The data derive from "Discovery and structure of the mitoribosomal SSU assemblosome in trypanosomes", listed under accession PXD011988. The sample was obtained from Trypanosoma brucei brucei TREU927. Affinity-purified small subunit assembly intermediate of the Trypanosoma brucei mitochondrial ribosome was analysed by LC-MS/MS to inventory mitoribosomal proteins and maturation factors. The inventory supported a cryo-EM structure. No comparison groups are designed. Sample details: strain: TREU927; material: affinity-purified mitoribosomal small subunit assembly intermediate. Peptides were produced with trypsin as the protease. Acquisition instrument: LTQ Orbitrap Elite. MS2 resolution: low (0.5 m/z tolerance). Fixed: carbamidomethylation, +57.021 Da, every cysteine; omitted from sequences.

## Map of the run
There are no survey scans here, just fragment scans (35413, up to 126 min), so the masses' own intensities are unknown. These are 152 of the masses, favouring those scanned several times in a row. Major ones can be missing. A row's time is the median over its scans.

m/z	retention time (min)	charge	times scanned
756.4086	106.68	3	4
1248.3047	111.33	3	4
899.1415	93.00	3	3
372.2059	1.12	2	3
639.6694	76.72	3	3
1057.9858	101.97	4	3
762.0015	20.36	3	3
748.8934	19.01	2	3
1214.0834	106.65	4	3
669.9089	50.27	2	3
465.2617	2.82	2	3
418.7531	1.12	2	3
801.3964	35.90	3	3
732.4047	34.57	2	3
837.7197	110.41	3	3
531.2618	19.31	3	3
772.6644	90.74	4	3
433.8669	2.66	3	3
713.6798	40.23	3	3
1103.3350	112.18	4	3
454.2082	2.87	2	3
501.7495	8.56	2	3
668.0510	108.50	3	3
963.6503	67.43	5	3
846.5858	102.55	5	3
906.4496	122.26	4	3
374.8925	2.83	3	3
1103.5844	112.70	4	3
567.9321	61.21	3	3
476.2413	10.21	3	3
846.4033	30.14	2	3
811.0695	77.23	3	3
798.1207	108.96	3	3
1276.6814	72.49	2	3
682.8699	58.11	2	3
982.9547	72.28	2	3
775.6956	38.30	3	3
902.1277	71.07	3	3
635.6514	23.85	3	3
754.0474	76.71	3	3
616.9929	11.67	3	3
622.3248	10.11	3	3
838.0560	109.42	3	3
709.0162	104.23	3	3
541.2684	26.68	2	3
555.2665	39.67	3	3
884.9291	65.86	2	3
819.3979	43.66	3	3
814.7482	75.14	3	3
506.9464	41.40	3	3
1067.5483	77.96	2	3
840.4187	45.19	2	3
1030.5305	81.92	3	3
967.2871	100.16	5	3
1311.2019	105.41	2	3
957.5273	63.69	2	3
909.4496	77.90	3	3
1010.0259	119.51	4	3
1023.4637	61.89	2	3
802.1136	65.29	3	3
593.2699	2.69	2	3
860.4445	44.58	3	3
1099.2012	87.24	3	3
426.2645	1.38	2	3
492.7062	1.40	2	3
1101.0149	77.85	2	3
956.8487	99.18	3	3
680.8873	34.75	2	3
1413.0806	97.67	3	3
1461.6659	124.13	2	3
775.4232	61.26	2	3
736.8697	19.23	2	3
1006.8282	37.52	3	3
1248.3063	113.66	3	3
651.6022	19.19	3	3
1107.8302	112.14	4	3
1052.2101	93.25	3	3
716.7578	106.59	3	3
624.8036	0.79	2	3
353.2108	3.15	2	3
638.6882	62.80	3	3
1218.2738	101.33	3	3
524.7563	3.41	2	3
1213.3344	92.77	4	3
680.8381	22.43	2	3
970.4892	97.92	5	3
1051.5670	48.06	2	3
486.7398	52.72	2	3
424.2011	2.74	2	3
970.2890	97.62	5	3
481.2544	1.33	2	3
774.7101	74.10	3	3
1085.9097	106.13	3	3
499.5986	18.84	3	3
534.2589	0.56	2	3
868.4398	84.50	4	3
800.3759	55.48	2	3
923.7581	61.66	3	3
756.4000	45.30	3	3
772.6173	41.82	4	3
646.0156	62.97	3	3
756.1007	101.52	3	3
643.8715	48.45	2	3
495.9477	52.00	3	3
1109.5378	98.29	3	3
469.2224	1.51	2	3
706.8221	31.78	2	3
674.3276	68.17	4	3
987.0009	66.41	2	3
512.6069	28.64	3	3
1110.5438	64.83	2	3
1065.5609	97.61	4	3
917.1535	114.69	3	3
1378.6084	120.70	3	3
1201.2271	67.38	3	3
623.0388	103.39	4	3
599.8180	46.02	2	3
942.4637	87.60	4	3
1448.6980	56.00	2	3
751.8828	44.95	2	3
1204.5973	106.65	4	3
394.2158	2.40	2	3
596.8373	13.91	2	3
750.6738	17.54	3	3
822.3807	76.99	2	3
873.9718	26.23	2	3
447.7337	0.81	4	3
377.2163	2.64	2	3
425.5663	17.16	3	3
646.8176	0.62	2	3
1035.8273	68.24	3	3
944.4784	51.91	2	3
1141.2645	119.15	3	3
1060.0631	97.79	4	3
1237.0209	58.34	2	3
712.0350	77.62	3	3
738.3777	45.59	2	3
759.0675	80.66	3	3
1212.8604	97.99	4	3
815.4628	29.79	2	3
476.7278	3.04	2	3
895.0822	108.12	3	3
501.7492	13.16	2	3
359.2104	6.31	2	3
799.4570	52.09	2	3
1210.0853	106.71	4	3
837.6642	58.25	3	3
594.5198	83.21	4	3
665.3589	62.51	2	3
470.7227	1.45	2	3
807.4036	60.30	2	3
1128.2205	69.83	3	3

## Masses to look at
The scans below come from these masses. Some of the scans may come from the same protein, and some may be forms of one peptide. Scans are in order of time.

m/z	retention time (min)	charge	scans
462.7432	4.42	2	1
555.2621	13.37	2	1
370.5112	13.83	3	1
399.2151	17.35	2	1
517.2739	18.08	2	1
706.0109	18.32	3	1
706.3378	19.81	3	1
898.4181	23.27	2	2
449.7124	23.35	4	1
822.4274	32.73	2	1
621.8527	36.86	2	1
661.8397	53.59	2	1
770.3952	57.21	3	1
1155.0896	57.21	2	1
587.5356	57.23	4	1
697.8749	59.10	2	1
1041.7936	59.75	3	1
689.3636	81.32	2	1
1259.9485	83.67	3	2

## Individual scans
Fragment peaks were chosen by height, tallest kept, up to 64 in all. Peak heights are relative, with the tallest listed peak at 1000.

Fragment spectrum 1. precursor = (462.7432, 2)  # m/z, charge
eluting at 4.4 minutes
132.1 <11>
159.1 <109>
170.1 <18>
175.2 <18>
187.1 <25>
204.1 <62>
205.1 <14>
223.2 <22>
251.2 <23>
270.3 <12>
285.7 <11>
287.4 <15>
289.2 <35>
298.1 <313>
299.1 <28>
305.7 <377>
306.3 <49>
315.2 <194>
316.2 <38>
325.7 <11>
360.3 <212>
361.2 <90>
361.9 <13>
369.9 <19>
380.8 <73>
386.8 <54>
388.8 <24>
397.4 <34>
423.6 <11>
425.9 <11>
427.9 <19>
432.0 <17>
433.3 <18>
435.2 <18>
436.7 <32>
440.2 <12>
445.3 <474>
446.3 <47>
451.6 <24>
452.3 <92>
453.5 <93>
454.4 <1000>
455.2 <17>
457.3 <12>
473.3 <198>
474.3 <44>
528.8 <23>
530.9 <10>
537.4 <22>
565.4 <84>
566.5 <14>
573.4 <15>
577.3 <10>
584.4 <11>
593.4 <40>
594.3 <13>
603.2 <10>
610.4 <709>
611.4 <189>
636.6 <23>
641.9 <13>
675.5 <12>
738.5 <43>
Ion assignments: y2 +NR at 289.2; y3 +A at 360.3; y4 +I at 473.3; y5 +H at 610.4; y5++ at 305.7; y6 +Q at 738.5; b2 +WQ at 315.2; b3 +H at 452.3; b4 +I at 565.4; y5-NH3 at 593.4; b2-NH3 at 298.1; a4 at 537.4; y4 M+1 at 474.3; b4 M+1 at 566.5; y5-NH3 M+1 at 594.3; y5 M+1 at 611.4
Proposed sequence: WQHIANR - 99%
Source protein: Uncharacterized protein (Tb10.26.0050, Q389F9)

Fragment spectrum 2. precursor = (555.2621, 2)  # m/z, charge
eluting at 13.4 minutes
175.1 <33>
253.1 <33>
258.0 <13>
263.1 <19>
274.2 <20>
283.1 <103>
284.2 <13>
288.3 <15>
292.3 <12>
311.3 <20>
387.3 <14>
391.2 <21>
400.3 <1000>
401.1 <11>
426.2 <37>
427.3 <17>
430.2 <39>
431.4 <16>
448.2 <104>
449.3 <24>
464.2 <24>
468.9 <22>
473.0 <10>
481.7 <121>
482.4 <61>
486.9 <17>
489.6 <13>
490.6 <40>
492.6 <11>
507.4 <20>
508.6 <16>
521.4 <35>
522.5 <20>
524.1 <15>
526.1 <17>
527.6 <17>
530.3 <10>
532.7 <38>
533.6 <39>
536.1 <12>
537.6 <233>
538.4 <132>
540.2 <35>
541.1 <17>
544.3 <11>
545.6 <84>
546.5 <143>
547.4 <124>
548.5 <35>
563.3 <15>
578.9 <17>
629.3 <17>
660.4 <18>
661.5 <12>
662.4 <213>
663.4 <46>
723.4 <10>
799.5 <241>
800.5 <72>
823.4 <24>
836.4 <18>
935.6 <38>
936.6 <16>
Ion assignments: y1 +R at 175.1; y2 +V at 274.2; y4 +CL at 547.4; y5 +D at 662.4; y6 +H at 799.5; y6++ at 400.3; y7++ +Y at 481.7; b3 +FYH at 448.2; b7 at 935.6; y6-H2O++ at 391.2; b3-H2O at 430.2; a2 at 283.1; precursor-H2O++ at 546.5; b3-H2O M+1 at 431.4; b3 M+1 at 449.3; y4 M+1 at 548.5; y5 M+1 at 663.4; y6 M+1 at 800.5; b7 M+1 at 936.6
Proposed sequence: FYHDCLVR - 99%
Source protein: Uncharacterized protein (Tb10.26.0050, Q389F9)

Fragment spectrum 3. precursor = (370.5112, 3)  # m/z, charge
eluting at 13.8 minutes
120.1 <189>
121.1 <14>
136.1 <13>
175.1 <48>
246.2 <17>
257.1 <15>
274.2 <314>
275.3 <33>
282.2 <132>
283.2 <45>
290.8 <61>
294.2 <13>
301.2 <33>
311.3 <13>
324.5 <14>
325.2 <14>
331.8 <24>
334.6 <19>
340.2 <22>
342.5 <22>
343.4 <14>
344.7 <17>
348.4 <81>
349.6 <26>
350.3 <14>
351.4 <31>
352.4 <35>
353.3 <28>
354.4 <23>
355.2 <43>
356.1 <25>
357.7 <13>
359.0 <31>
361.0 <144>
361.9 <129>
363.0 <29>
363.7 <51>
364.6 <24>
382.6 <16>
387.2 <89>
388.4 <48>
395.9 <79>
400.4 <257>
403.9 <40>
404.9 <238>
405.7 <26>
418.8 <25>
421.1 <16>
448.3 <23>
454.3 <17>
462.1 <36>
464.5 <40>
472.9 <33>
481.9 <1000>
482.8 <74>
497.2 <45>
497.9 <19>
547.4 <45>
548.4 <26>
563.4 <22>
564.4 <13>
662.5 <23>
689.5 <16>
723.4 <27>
The same neutral mass as scan 2, in a different charge state and at about the same time. The peaks in common include that scan's b3, y1, y2, y4, y5, y6++ and y7++.
Ion assignments: y1 +R at 175.1; y2 +V at 274.2; y3 +L at 387.2; y4 +C at 547.4; y5 +D at 662.5; y5++ at 331.8; y6++ +H at 400.4; y7++ +Y at 481.9; b3 +FYH at 448.3; b4 +D at 563.4; b4++ at 282.2; b5 +C at 723.4; b6++ +L at 418.8; immonium F at 120.1
Proposed sequence: FYHDCLVR - 99%
Source protein: Uncharacterized protein (Tb10.26.0050, Q389F9)

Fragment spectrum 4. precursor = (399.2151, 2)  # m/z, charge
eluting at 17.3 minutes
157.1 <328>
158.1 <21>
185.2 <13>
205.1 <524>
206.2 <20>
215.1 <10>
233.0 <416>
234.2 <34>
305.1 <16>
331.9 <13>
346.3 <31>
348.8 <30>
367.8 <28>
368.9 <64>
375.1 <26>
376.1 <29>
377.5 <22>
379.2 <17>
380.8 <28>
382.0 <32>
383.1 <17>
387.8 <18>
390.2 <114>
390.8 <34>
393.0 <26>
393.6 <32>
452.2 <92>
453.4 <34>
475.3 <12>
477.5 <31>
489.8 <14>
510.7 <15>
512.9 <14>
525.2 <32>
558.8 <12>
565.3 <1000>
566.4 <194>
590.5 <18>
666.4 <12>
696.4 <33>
Ion assignments: y2 +SK at 234.2; y3 +A at 305.1; y4 +F at 452.2; y5 +L at 565.3; y6 +M at 696.4; y6++ at 348.8; b2 +TM at 233.0; b3 +L at 346.3; a2 at 205.1; precursor-H2O++ at 390.2; y4 M+1 at 453.4; y5 M+1 at 566.4
Proposed sequence: TMLFASK - 99%
Source protein: Uncharacterized protein (Tb10.26.0050, Q389F9)

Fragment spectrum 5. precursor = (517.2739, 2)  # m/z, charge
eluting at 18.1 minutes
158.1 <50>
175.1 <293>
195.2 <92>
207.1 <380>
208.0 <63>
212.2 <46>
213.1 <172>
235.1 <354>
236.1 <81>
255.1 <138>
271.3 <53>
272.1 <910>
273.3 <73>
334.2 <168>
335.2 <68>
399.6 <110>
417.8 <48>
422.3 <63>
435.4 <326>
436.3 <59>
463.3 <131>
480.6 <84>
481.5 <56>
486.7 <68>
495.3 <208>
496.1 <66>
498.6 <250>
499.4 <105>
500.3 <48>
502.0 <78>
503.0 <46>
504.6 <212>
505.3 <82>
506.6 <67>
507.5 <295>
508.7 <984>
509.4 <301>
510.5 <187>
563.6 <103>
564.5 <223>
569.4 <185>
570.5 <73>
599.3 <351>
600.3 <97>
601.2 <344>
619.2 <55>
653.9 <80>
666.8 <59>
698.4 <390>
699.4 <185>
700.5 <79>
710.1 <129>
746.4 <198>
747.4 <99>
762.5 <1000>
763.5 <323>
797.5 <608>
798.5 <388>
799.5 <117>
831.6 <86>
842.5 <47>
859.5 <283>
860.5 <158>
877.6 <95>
Ion assignments: y1 +R at 175.1; y3 +FL at 435.4; y4 +E at 564.5; y6 +PT at 762.5; y7 +D at 877.6; b2 +RD at 272.1; b5 +PTE at 599.3; b6 +F at 746.4; b7 +L at 859.5; y1-NH3 at 158.1; y2-NH3 at 271.3; b2-NH3 at 255.1; b7-NH3 at 842.5; precursor-H2O++ at 508.7; y3 M+1 at 436.3; b5 M+1 at 600.3; b6 M+1 at 747.4; y6 M+1 at 763.5; b7 M+1 at 860.5
Proposed sequence: RDPTEFLR - 99%
Source protein: Uncharacterized protein (Tb10.26.0050, Q389F9)

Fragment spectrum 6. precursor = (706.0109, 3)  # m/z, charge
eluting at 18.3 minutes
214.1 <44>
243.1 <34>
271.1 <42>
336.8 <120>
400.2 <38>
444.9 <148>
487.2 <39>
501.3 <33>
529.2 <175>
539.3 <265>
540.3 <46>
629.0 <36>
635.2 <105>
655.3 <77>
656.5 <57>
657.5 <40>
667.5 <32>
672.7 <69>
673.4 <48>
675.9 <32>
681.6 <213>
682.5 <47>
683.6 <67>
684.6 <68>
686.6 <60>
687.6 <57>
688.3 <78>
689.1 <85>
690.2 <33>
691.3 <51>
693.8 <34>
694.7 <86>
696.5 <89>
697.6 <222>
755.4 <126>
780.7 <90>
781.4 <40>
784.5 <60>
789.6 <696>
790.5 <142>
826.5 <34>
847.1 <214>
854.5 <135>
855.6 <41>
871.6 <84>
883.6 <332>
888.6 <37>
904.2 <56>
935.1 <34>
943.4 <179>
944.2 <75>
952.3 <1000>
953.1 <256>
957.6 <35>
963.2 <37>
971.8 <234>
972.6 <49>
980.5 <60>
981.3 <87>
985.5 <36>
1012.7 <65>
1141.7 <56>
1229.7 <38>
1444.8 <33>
Ion assignments: y4 at 501.3; y6++ +GN at 336.8; y8 +SE at 888.6; y8++ at 444.9; y12++ at 681.6; y14++ +SE at 789.6; y15++ +D at 847.1; y17++ +PL at 952.3; y17+++ at 635.2; b2 +GR at 214.1; b5 +PLD at 539.3; b7 +SE at 755.4; b8 +V at 854.5; b9 +M at 985.5; b13 at 1444.8; b18++ at 971.8; y6-NH3 at 655.3; y7-NH3 at 784.5; y8-NH3 at 871.6; y14-H2O++ at 780.7; a8 at 826.5; y17-H2O++ or y17-NH3++ at 943.4; b5 M+1 at 540.3; b8 M+1 at 855.6
Proposed sequence: GRPLDSEVMNESEGNGLRR - 99%
Source protein: Uncharacterized protein (Tb10.26.0050, Q389F9)

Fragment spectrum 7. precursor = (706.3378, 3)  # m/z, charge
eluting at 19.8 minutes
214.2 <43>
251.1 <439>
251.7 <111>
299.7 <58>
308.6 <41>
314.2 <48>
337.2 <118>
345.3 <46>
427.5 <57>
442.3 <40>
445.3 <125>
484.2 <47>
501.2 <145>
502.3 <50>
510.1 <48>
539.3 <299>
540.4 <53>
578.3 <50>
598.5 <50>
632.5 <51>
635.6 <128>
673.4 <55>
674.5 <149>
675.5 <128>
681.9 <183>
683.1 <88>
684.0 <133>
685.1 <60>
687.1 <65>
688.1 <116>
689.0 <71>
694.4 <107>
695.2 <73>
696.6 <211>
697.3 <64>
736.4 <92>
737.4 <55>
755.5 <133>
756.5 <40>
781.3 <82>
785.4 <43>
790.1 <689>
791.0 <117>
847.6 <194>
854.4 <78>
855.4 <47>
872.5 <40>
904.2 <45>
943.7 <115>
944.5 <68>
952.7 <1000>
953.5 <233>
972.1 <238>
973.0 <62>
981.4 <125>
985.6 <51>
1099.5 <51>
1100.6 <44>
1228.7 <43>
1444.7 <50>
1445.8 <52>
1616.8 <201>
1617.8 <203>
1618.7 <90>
Compared with scan 6, this peptide measures about 0.98 Da heavier. Recurring here: that scan's y4, y6++, y8++, y12++, y14++, y15++, y17++ and y17+++.
Ion assignments: y4 at 501.2; y4++ at 251.1; y5++ +N(+0.98) at 308.6; y6 +G at 673.4; y6++ at 337.2; y8++ +SE at 445.3; y9++ +E at 510.1; y11++ +MN at 632.5; y12++ +V at 681.9; y14++ +SE at 790.1; y15++ +D at 847.6; y16++ +L at 904.2; y17++ +P at 952.7; y17+++ at 635.6; b2 +GR at 214.2; b5 +PLD at 539.3; b7 +SE at 755.5; b8 +V at 854.4; b9 +M at 985.6; b10 +N at 1099.5; b11 +E at 1228.7; b13 +SE at 1444.7; b15 +GN(+0.98) at 1616.8; b18++ +GLR at 972.1; y7-NH3 at 785.4; y8-NH3 at 872.5; y17-H2O++ at 943.7; y14-NH3++ or y14-H2O++ at 781.3; y4 M+1 at 502.3; b5 M+1 at 540.4; b7 M+1 at 756.5; b8 M+1 at 855.4; b10 M+1 at 1100.6; b13 M+1 at 1445.8; b15 M+1 at 1617.8
Proposed sequence: GRPLDSEVMNESEGN(+0.98)GLRR - 99%
Source protein: Uncharacterized protein (Tb10.26.0050, Q389F9)

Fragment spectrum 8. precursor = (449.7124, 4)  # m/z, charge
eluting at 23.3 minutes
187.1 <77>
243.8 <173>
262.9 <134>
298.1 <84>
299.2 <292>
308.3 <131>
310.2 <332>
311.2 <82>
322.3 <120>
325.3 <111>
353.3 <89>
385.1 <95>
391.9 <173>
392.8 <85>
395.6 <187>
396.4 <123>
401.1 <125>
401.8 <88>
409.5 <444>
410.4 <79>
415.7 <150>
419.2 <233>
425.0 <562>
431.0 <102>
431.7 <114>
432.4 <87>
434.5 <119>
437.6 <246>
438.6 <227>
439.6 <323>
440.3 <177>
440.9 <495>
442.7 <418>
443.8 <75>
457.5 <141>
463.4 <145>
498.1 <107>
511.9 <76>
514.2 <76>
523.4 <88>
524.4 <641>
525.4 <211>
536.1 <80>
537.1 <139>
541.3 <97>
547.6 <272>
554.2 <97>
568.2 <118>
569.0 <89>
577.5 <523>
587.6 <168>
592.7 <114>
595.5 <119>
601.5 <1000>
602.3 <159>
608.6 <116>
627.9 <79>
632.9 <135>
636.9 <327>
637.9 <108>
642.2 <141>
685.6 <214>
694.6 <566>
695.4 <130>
Ion assignments: y2 +YK at 310.2; y3 +V at 409.5; y4 +D at 524.4; y5 +A at 595.5; y9++ at 577.5; y10++ +E at 642.2; b5 at 514.2; b9++ at 537.1; b10++ +E at 601.5; b11++ +A at 636.9; b11+++ at 425.0; b12++ +D at 694.6; b11-H2O++ at 627.9; y3 M+1 at 410.4; y4 M+1 at 525.4
Proposed sequence: GVHGYEDKWEADVYK - 99%
Source protein: Uncharacterized protein (Tb10.26.0050, Q389F9)

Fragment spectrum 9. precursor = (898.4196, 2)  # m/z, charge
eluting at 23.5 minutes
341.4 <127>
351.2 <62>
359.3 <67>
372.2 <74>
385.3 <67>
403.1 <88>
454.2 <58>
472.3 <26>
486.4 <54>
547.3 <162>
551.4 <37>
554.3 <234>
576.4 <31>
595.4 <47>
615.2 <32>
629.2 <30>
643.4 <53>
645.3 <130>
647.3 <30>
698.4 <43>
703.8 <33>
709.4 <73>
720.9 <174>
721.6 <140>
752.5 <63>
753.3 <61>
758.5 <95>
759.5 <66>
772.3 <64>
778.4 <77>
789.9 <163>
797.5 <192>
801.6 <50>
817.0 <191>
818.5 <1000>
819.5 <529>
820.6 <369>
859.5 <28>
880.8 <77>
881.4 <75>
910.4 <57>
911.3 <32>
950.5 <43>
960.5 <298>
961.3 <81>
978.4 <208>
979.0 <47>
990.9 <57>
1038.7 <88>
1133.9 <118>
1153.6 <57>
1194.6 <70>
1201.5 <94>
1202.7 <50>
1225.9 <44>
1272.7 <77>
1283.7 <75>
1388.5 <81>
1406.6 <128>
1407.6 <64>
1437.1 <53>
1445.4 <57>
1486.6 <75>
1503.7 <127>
Ion assignments: y5 at 595.4; y8 +KWE at 1038.7; y9 +D at 1153.6; b4 at 351.2; b6 +YE at 643.4; b7 +D at 758.5; b10 +KWE at 1201.5; b11 +A at 1272.7; a5 at 486.4
Proposed sequence: GVHGYEDKWEADVYK - 90%
Source protein: Uncharacterized protein (Tb10.26.0050, Q389F9)

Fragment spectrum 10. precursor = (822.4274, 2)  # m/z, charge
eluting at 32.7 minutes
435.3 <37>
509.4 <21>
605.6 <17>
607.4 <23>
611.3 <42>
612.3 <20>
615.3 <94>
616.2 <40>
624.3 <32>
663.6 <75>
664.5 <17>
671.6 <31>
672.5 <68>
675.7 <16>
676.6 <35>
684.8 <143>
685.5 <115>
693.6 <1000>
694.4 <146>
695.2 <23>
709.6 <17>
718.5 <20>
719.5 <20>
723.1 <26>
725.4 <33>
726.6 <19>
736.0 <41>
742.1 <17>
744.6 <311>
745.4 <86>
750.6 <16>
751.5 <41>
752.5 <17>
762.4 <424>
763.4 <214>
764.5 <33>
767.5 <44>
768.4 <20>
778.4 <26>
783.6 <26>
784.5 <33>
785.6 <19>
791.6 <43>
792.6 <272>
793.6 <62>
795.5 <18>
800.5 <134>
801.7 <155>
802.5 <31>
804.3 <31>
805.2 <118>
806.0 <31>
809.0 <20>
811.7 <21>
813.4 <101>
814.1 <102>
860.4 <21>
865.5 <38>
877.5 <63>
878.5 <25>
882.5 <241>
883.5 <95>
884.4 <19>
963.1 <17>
Compared with scan 5, the neutral mass is about 610.31 Da heavier. Shared peaks include that scan's y3, y6 and y7. Moved by the same mass: scan 5's b2 to 882.5 (b7 here).
Ion assignments: y3 +FLR at 435.3; y6 +PTE at 762.4; y7 +D at 877.5; y11++ at 693.6; b5 at 611.3; b6 +R at 767.5; b7 +D at 882.5; y7-NH3 at 860.4; b7-NH3 at 865.5; precursor-H2O++ at 813.4; b5 M+1 at 612.3; y6 M+1 at 763.4; b6 M+1 at 768.4; y7 M+1 at 878.5; b7 M+1 at 883.5
Proposed sequence: (+42.01)-TDPVRRDPTEFLR - 80%
Source protein: Uncharacterized protein (Tb10.26.0050, Q389F9), if the peptide is right

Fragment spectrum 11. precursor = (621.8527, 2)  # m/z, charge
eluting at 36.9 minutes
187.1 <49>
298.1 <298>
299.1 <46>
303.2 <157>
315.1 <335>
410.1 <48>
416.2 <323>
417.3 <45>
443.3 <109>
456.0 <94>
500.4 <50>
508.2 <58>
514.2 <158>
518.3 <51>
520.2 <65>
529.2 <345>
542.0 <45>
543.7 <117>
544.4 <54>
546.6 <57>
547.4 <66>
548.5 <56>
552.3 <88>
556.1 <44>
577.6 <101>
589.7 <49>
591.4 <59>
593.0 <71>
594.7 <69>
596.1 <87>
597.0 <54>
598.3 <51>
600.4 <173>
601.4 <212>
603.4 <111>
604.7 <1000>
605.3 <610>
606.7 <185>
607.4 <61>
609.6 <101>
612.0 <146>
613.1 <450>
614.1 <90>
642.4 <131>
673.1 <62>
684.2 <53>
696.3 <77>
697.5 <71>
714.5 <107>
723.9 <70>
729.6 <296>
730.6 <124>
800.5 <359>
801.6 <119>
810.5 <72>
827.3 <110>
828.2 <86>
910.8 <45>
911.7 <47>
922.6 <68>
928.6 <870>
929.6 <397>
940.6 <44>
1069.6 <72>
Ion assignments: y2 +QR at 303.2; y3 +L at 416.2; y4 +L at 529.2; y5 +L at 642.4; y6 +S at 729.6; y7 +A at 800.5; y8 +Q at 928.6; b2 +WQ at 315.1; b3 +Q at 443.3; b4 +A at 514.2; b5 +S at 601.4; b6 +L at 714.5; b7 +L at 827.3; b8 +L at 940.6; y8-NH3 at 911.7; y8-H2O++ at 456.0; b2-NH3 at 298.1; b6-H2O at 696.3; b7-NH3 at 810.5; b8-H2O at 922.6; precursor-H2O++ at 613.1; y3 M+1 at 417.3; y6 M+1 at 730.6; y7 M+1 at 801.6; y8 M+1 at 929.6
Proposed sequence: WQQASLLLQR - 99%
Source protein: Uncharacterized protein (Tb10.26.0050, Q389F9)

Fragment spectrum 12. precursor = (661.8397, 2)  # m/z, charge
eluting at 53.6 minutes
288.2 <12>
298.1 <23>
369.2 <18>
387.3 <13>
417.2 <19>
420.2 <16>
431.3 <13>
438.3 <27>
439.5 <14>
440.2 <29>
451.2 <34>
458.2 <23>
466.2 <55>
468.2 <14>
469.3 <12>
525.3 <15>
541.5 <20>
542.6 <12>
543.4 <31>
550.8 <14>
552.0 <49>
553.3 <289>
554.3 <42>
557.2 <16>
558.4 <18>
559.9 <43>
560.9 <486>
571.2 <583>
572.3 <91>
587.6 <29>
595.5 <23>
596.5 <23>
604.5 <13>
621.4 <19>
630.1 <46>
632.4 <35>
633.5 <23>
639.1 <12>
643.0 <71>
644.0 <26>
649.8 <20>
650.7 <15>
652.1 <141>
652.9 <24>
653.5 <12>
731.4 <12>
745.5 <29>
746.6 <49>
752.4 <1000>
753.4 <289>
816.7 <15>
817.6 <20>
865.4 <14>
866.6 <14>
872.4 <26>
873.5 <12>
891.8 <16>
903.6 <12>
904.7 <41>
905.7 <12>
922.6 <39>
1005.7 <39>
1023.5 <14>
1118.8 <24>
Ion assignments: y3 +YRI at 451.2; y6 +PGF at 752.4; y8 +GI at 922.6; y10++ +PT at 560.9; b5 at 458.2; b6 +I at 571.2; b9 +PGF at 872.4; y9-H2O at 1005.7; b5-H2O at 440.2; b6-H2O at 553.3; b6-H2O M+1 at 554.3; b6 M+1 at 572.3; y6 M+1 at 753.4; b9 M+1 at 873.5
Proposed sequence: DSPTGIPGFYRI - 99%
Source protein: Uncharacterized protein (Tb10.26.0050, Q389F9)

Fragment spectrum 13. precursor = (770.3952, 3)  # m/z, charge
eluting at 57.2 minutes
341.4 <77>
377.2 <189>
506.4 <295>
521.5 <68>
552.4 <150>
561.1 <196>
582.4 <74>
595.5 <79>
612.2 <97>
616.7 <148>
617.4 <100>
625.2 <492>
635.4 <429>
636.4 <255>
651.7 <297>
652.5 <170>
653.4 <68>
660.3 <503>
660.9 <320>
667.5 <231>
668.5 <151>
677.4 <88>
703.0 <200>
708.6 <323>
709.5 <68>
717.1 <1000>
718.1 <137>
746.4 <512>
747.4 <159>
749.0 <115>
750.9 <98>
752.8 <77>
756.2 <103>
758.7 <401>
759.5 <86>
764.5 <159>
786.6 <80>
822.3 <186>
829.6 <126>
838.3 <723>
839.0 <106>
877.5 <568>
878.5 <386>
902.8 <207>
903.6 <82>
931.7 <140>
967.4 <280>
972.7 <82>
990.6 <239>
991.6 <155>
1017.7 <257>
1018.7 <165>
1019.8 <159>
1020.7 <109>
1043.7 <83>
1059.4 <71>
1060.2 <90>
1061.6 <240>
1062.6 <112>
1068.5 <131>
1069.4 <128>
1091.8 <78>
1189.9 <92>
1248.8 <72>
Ion assignments: y3 +TTR at 377.2; y4 +E at 506.4; y5 +E at 635.4; y7 +LE at 877.5; y8 +L at 990.6; y9 +A at 1061.6; y10++ +Q at 595.5; y14++ at 822.3; b6 at 667.5; b10++ at 561.1; b11 +Q at 1248.8; b11++ at 625.2; b12++ +A at 660.3; b13++ +L at 717.1; b15++ +LE at 838.3; b16++ +E at 902.8; b18++ +ET at 1017.7; y5-H2O at 617.4; b7-H2O or y6-H2O at 746.4; y8 M+1 at 991.6; y9 M+1 at 1062.6
Proposed sequence: GDQRPLPENLQALLEEETTR - 99%
Source protein: Uncharacterized protein (Tb10.26.0050, Q389F9)

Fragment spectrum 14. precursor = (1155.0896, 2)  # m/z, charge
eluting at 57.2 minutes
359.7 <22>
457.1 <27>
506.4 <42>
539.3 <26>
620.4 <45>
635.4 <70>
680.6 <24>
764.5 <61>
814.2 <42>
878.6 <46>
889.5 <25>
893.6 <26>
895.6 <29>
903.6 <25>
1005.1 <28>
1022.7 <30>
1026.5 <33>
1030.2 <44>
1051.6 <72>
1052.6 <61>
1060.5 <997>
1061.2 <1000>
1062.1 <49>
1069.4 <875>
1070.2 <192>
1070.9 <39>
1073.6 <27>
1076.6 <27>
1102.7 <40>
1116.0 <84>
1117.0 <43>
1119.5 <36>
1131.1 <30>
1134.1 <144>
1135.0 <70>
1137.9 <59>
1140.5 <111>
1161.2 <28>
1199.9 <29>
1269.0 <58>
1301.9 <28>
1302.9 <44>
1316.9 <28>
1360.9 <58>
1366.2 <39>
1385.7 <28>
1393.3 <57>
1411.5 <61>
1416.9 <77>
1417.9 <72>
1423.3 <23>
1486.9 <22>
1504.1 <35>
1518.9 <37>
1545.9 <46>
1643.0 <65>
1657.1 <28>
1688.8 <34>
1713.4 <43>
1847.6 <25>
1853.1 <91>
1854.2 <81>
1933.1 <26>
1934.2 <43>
Ion assignments: y4 at 506.4; y5 +E at 635.4; y12 at 1416.9; y14 +PE at 1643.0; y15++ +L at 878.6; y16 +P at 1853.1; y17++ +R at 1005.1; y18++ +Q at 1069.4; b8 at 893.6; b17 at 1933.1; y18-H2O++ at 1060.5; b10-H2O at 1102.7; b12-H2O at 1301.9; b15-H2O at 1657.1; y12 M+1 at 1417.9; y16 M+1 at 1854.2
Proposed sequence: GDQRPLPENLQALLEEETTR - 99%
Source protein: Uncharacterized protein (Tb10.26.0050, Q389F9)

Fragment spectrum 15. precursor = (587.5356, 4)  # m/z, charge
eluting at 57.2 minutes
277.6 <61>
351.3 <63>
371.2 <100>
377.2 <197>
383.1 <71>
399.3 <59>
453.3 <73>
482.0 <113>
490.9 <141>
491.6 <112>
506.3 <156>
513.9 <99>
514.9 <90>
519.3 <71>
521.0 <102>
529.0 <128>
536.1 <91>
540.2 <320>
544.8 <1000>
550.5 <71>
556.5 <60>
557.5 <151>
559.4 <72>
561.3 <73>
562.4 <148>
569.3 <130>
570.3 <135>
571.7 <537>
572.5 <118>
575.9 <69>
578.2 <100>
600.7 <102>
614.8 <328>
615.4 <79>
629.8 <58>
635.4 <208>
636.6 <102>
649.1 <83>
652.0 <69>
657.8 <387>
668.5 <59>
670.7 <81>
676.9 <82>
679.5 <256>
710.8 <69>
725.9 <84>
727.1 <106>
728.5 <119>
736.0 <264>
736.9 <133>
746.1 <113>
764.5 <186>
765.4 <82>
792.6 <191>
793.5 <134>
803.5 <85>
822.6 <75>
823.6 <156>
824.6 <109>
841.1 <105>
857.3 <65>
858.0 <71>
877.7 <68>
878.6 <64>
Against scan 13, this peptide measures about 37.95 Da heavier. Recurring here: that scan's y3, y4 and y5. Shifted by that mass, divided by the ion's charge: scan 13's b12++ to 679.5, b13++ to 736.0, y14++ to 841.1.
Ion assignments: y3 +TTR at 377.2; y4 +E at 506.3; y5 +E at 635.4; y11++ at 652.0; y14++ +PE(+37.95)N at 841.1; b12++ at 679.5; b13++ +L at 736.0; b7 or y6 at 764.5; b14++ or y13++ at 792.6
Proposed sequence: GDQRPLPENLQALLEEETTR + a calcium ion in place of two protons (+37.947 Da) (site open) - 90%
Source protein: Uncharacterized protein (Tb10.26.0050, Q389F9)

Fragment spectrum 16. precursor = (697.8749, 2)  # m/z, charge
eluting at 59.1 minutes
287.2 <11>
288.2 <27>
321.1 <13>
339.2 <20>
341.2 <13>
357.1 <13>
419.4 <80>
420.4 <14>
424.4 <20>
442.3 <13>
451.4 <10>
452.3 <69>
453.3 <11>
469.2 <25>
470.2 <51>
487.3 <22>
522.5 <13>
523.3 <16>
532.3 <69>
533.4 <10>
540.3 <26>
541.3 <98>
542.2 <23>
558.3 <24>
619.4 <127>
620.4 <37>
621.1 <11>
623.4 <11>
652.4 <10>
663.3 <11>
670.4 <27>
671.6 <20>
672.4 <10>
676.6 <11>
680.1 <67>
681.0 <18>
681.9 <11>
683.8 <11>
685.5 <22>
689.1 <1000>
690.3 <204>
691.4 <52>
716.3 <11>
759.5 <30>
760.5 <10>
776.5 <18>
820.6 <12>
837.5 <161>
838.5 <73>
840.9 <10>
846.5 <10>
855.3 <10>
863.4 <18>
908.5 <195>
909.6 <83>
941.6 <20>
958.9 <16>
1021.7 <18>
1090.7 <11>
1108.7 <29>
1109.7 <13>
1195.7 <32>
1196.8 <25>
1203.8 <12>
Ion assignments: y2 +LR at 288.2; y4 +LM at 532.3; y5 +S at 619.4; y7 +FA at 837.5; y8 +A at 908.5; y10 +SL at 1108.7; y11 +S at 1195.7; b5 at 487.3; b6 +A at 558.3; b5-H2O at 469.2; b5-NH3 at 470.2; b6-H2O at 540.3; b6-NH3 at 541.3; b8-NH3 at 759.5; y3 or y7++ at 419.4; precursor-H2O++ at 689.1; y4 M+1 at 533.4; b6-NH3 M+1 at 542.2; y5 M+1 at 620.4; b8-NH3 M+1 at 760.5; y7 M+1 at 838.5; y8 M+1 at 909.6; y10 M+1 at 1109.7; y11 M+1 at 1196.8
Proposed sequence: QASSLAFASLMLR - 99%
Source protein: Uncharacterized protein (Tb10.26.0050, Q389F9)

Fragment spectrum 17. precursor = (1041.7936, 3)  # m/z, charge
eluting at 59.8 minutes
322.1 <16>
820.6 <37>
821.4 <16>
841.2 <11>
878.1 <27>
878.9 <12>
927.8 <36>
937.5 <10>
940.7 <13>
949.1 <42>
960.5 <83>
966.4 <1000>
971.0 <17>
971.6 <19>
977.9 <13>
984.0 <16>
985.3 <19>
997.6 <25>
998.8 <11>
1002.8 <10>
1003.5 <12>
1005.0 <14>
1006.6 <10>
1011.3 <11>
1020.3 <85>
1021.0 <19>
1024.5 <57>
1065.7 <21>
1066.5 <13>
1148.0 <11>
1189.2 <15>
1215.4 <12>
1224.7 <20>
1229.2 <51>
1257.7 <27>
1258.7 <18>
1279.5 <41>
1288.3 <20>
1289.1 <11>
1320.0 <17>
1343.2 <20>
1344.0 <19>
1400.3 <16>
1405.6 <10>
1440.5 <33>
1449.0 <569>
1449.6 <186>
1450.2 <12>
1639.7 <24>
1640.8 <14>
Ion assignments: y14 at 1639.7; y14++ at 820.6; y15++ +N(+0.98) at 878.1; y18++ +YIV at 1065.7; y21++ +TYY at 1279.5; y25++ at 1449.0; y25+++ at 966.4; b18-H2O++ at 949.1; y25-H2O+++ or y25-NH3+++ at 960.5; y14 M+1 at 1640.8
Proposed sequence: VQPNGATYYYIVN(+0.98)GMGNADHGWNYDFR - 70%; else VQPNGATYYYIVNGMGNADHGWN(+0.98)YDFR - 5%; else VQPNGATYYYIVNGMGN(+0.98)ADHGWNYDFR - 5%
Same sequence; the site is what is uncertain.
Source protein: Uncharacterized protein (Tb10.26.0050, Q389F9), if the peptide is right

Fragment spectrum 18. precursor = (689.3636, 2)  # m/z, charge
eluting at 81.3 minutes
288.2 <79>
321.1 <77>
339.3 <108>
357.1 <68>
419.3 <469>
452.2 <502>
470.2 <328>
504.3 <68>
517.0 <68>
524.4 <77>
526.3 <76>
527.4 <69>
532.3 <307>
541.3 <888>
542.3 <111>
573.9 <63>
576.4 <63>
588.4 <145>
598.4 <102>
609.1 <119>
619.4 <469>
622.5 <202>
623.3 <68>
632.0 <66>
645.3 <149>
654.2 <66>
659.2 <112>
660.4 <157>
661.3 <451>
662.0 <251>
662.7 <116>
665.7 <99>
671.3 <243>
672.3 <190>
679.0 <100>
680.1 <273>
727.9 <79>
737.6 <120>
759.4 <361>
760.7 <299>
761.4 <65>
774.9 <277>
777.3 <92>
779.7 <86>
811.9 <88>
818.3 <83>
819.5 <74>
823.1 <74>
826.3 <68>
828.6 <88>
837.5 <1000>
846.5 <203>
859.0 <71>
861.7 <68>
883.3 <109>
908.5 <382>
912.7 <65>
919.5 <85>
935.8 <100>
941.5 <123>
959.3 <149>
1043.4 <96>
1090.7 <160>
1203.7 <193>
Compared with scan 16, this peptide measures about 17.02 Da lighter. Recurring here: that scan's y2, y4, y5, y7 and y8. Shifted by that mass: scan 16's b5 to 470.2, b6 to 541.3.
Ion assignments: y2 +LR at 288.2; y3 +M at 419.3; y4 +L at 532.3; y5 +S at 619.4; y7 +FA at 837.5; y8 +A at 908.5; y11++ +SSL at 598.4; b4 at 357.1; b5 +L at 470.2; b6 +A at 541.3; b8 +FA at 759.4; b9 +S at 846.5; b12 +LML at 1203.7; b5-H2O at 452.2; b6-NH3 at 524.4; b7-NH3 at 671.3; b10-H2O at 941.5; a7 at 660.4; y10-H2O or b11 at 1090.7; b6 M+1 at 542.3
Proposed sequence: (-17.03)-QASSLAFASLMLR - 99%
Source protein: Uncharacterized protein (Tb10.26.0050, Q389F9)

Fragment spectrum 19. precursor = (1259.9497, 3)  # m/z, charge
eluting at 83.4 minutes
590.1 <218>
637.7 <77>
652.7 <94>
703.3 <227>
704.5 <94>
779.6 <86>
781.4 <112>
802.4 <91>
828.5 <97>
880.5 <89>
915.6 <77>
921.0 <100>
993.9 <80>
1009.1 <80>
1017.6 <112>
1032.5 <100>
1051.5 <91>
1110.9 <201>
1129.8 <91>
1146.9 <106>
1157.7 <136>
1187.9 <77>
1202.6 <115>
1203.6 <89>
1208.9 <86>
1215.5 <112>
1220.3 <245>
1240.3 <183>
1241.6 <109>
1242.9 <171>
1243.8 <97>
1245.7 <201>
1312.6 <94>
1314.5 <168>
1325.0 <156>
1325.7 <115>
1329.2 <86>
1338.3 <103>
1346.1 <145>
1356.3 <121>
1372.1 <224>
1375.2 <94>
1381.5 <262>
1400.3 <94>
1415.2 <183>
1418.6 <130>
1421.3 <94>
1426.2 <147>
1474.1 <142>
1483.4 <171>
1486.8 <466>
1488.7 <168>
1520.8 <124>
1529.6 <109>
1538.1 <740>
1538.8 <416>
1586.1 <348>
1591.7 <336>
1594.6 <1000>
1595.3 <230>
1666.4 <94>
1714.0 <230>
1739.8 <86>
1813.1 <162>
Ion assignments: y5 at 590.1; y6 +I at 703.3; y7 +V at 802.4; y8 +L at 915.6; y10 +IT at 1129.8; y11 +L at 1242.9; b15 at 1591.7; b25++ at 1325.0; b26++ +I at 1381.5; b28++ +TL at 1488.7; b29++ +V at 1538.1; b30++ +I at 1594.6; b13-NH3 at 1312.6; b30-H2O++ or b30-NH3++ at 1586.1; y11 M+1 at 1243.8
Proposed sequence: VALEALEACEAN(+0.98)GFDSTDTMHNSALITLVIPGFNR - 55%; else VALEALEACEANGFDSTDTMHN(+0.98)SALITLVIPGFNR - 15%
Same sequence; the site is what is uncertain.
Source protein: Uncharacterized protein (Tb10.26.0050, Q389F9), if the peptide is right

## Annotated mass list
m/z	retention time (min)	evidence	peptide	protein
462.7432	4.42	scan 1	WQHIANR	Uncharacterized protein (Q389F9)
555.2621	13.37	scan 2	FYHDCLVR	Uncharacterized protein (Q389F9)
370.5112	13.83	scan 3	FYHDCLVR	Uncharacterized protein (Q389F9)
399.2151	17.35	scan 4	TMLFASK	Uncharacterized protein (Q389F9)
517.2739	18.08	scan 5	RDPTEFLR	Uncharacterized protein (Q389F9)
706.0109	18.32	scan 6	GRPLDSEVMNESEGNGLRR	Uncharacterized protein (Q389F9)
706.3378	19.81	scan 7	GRPLDSEVMNESEGN(+0.98)GLRR	Uncharacterized protein (Q389F9)
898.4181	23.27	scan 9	GVHGYEDKWEADVYK	Uncharacterized protein (Q389F9)
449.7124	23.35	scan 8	GVHGYEDKWEADVYK	Uncharacterized protein (Q389F9)
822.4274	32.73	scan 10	(+42.01)-TDPVRRDPTEFLR (uncertain)	Uncharacterized protein (Q389F9), if the peptide is right
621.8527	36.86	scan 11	WQQASLLLQR	Uncharacterized protein (Q389F9)
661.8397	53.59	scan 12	DSPTGIPGFYRI	Uncharacterized protein (Q389F9)
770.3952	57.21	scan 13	GDQRPLPENLQALLEEETTR	Uncharacterized protein (Q389F9)
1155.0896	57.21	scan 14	GDQRPLPENLQALLEEETTR	Uncharacterized protein (Q389F9)
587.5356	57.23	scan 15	GDQRPLPENLQALLEEETTR + a calcium ion in place of two protons (+37.947 Da) (site open)	Uncharacterized protein (Q389F9)
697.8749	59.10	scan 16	QASSLAFASLMLR	Uncharacterized protein (Q389F9)
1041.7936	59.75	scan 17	VQPNGATYYYIVN(+0.98)GMGNADHGWNYDFR (uncertain)	Uncharacterized protein (Q389F9), if the peptide is right
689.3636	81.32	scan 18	(-17.03)-QASSLAFASLMLR	Uncharacterized protein (Q389F9)
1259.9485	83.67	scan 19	VALEALEACEAN(+0.98)GFDSTDTMHNSALITLVIPGFNR (uncertain)	Uncharacterized protein (Q389F9), if the peptide is right

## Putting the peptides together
- Scans 1, 2, 3, 4, 5, 6, 7, 8, 9, 11, 12, 13, 14, 15, 16 and 18: 10 peptides of Uncharacterized protein (Tb10.26.0050, Q389F9). These scans cover residues 7-14, 28-34, 149-158, 173-180, 198-264, 301-307 and 323-334 of its 334 residues. Scans 10, 17 and 19 may belong here too.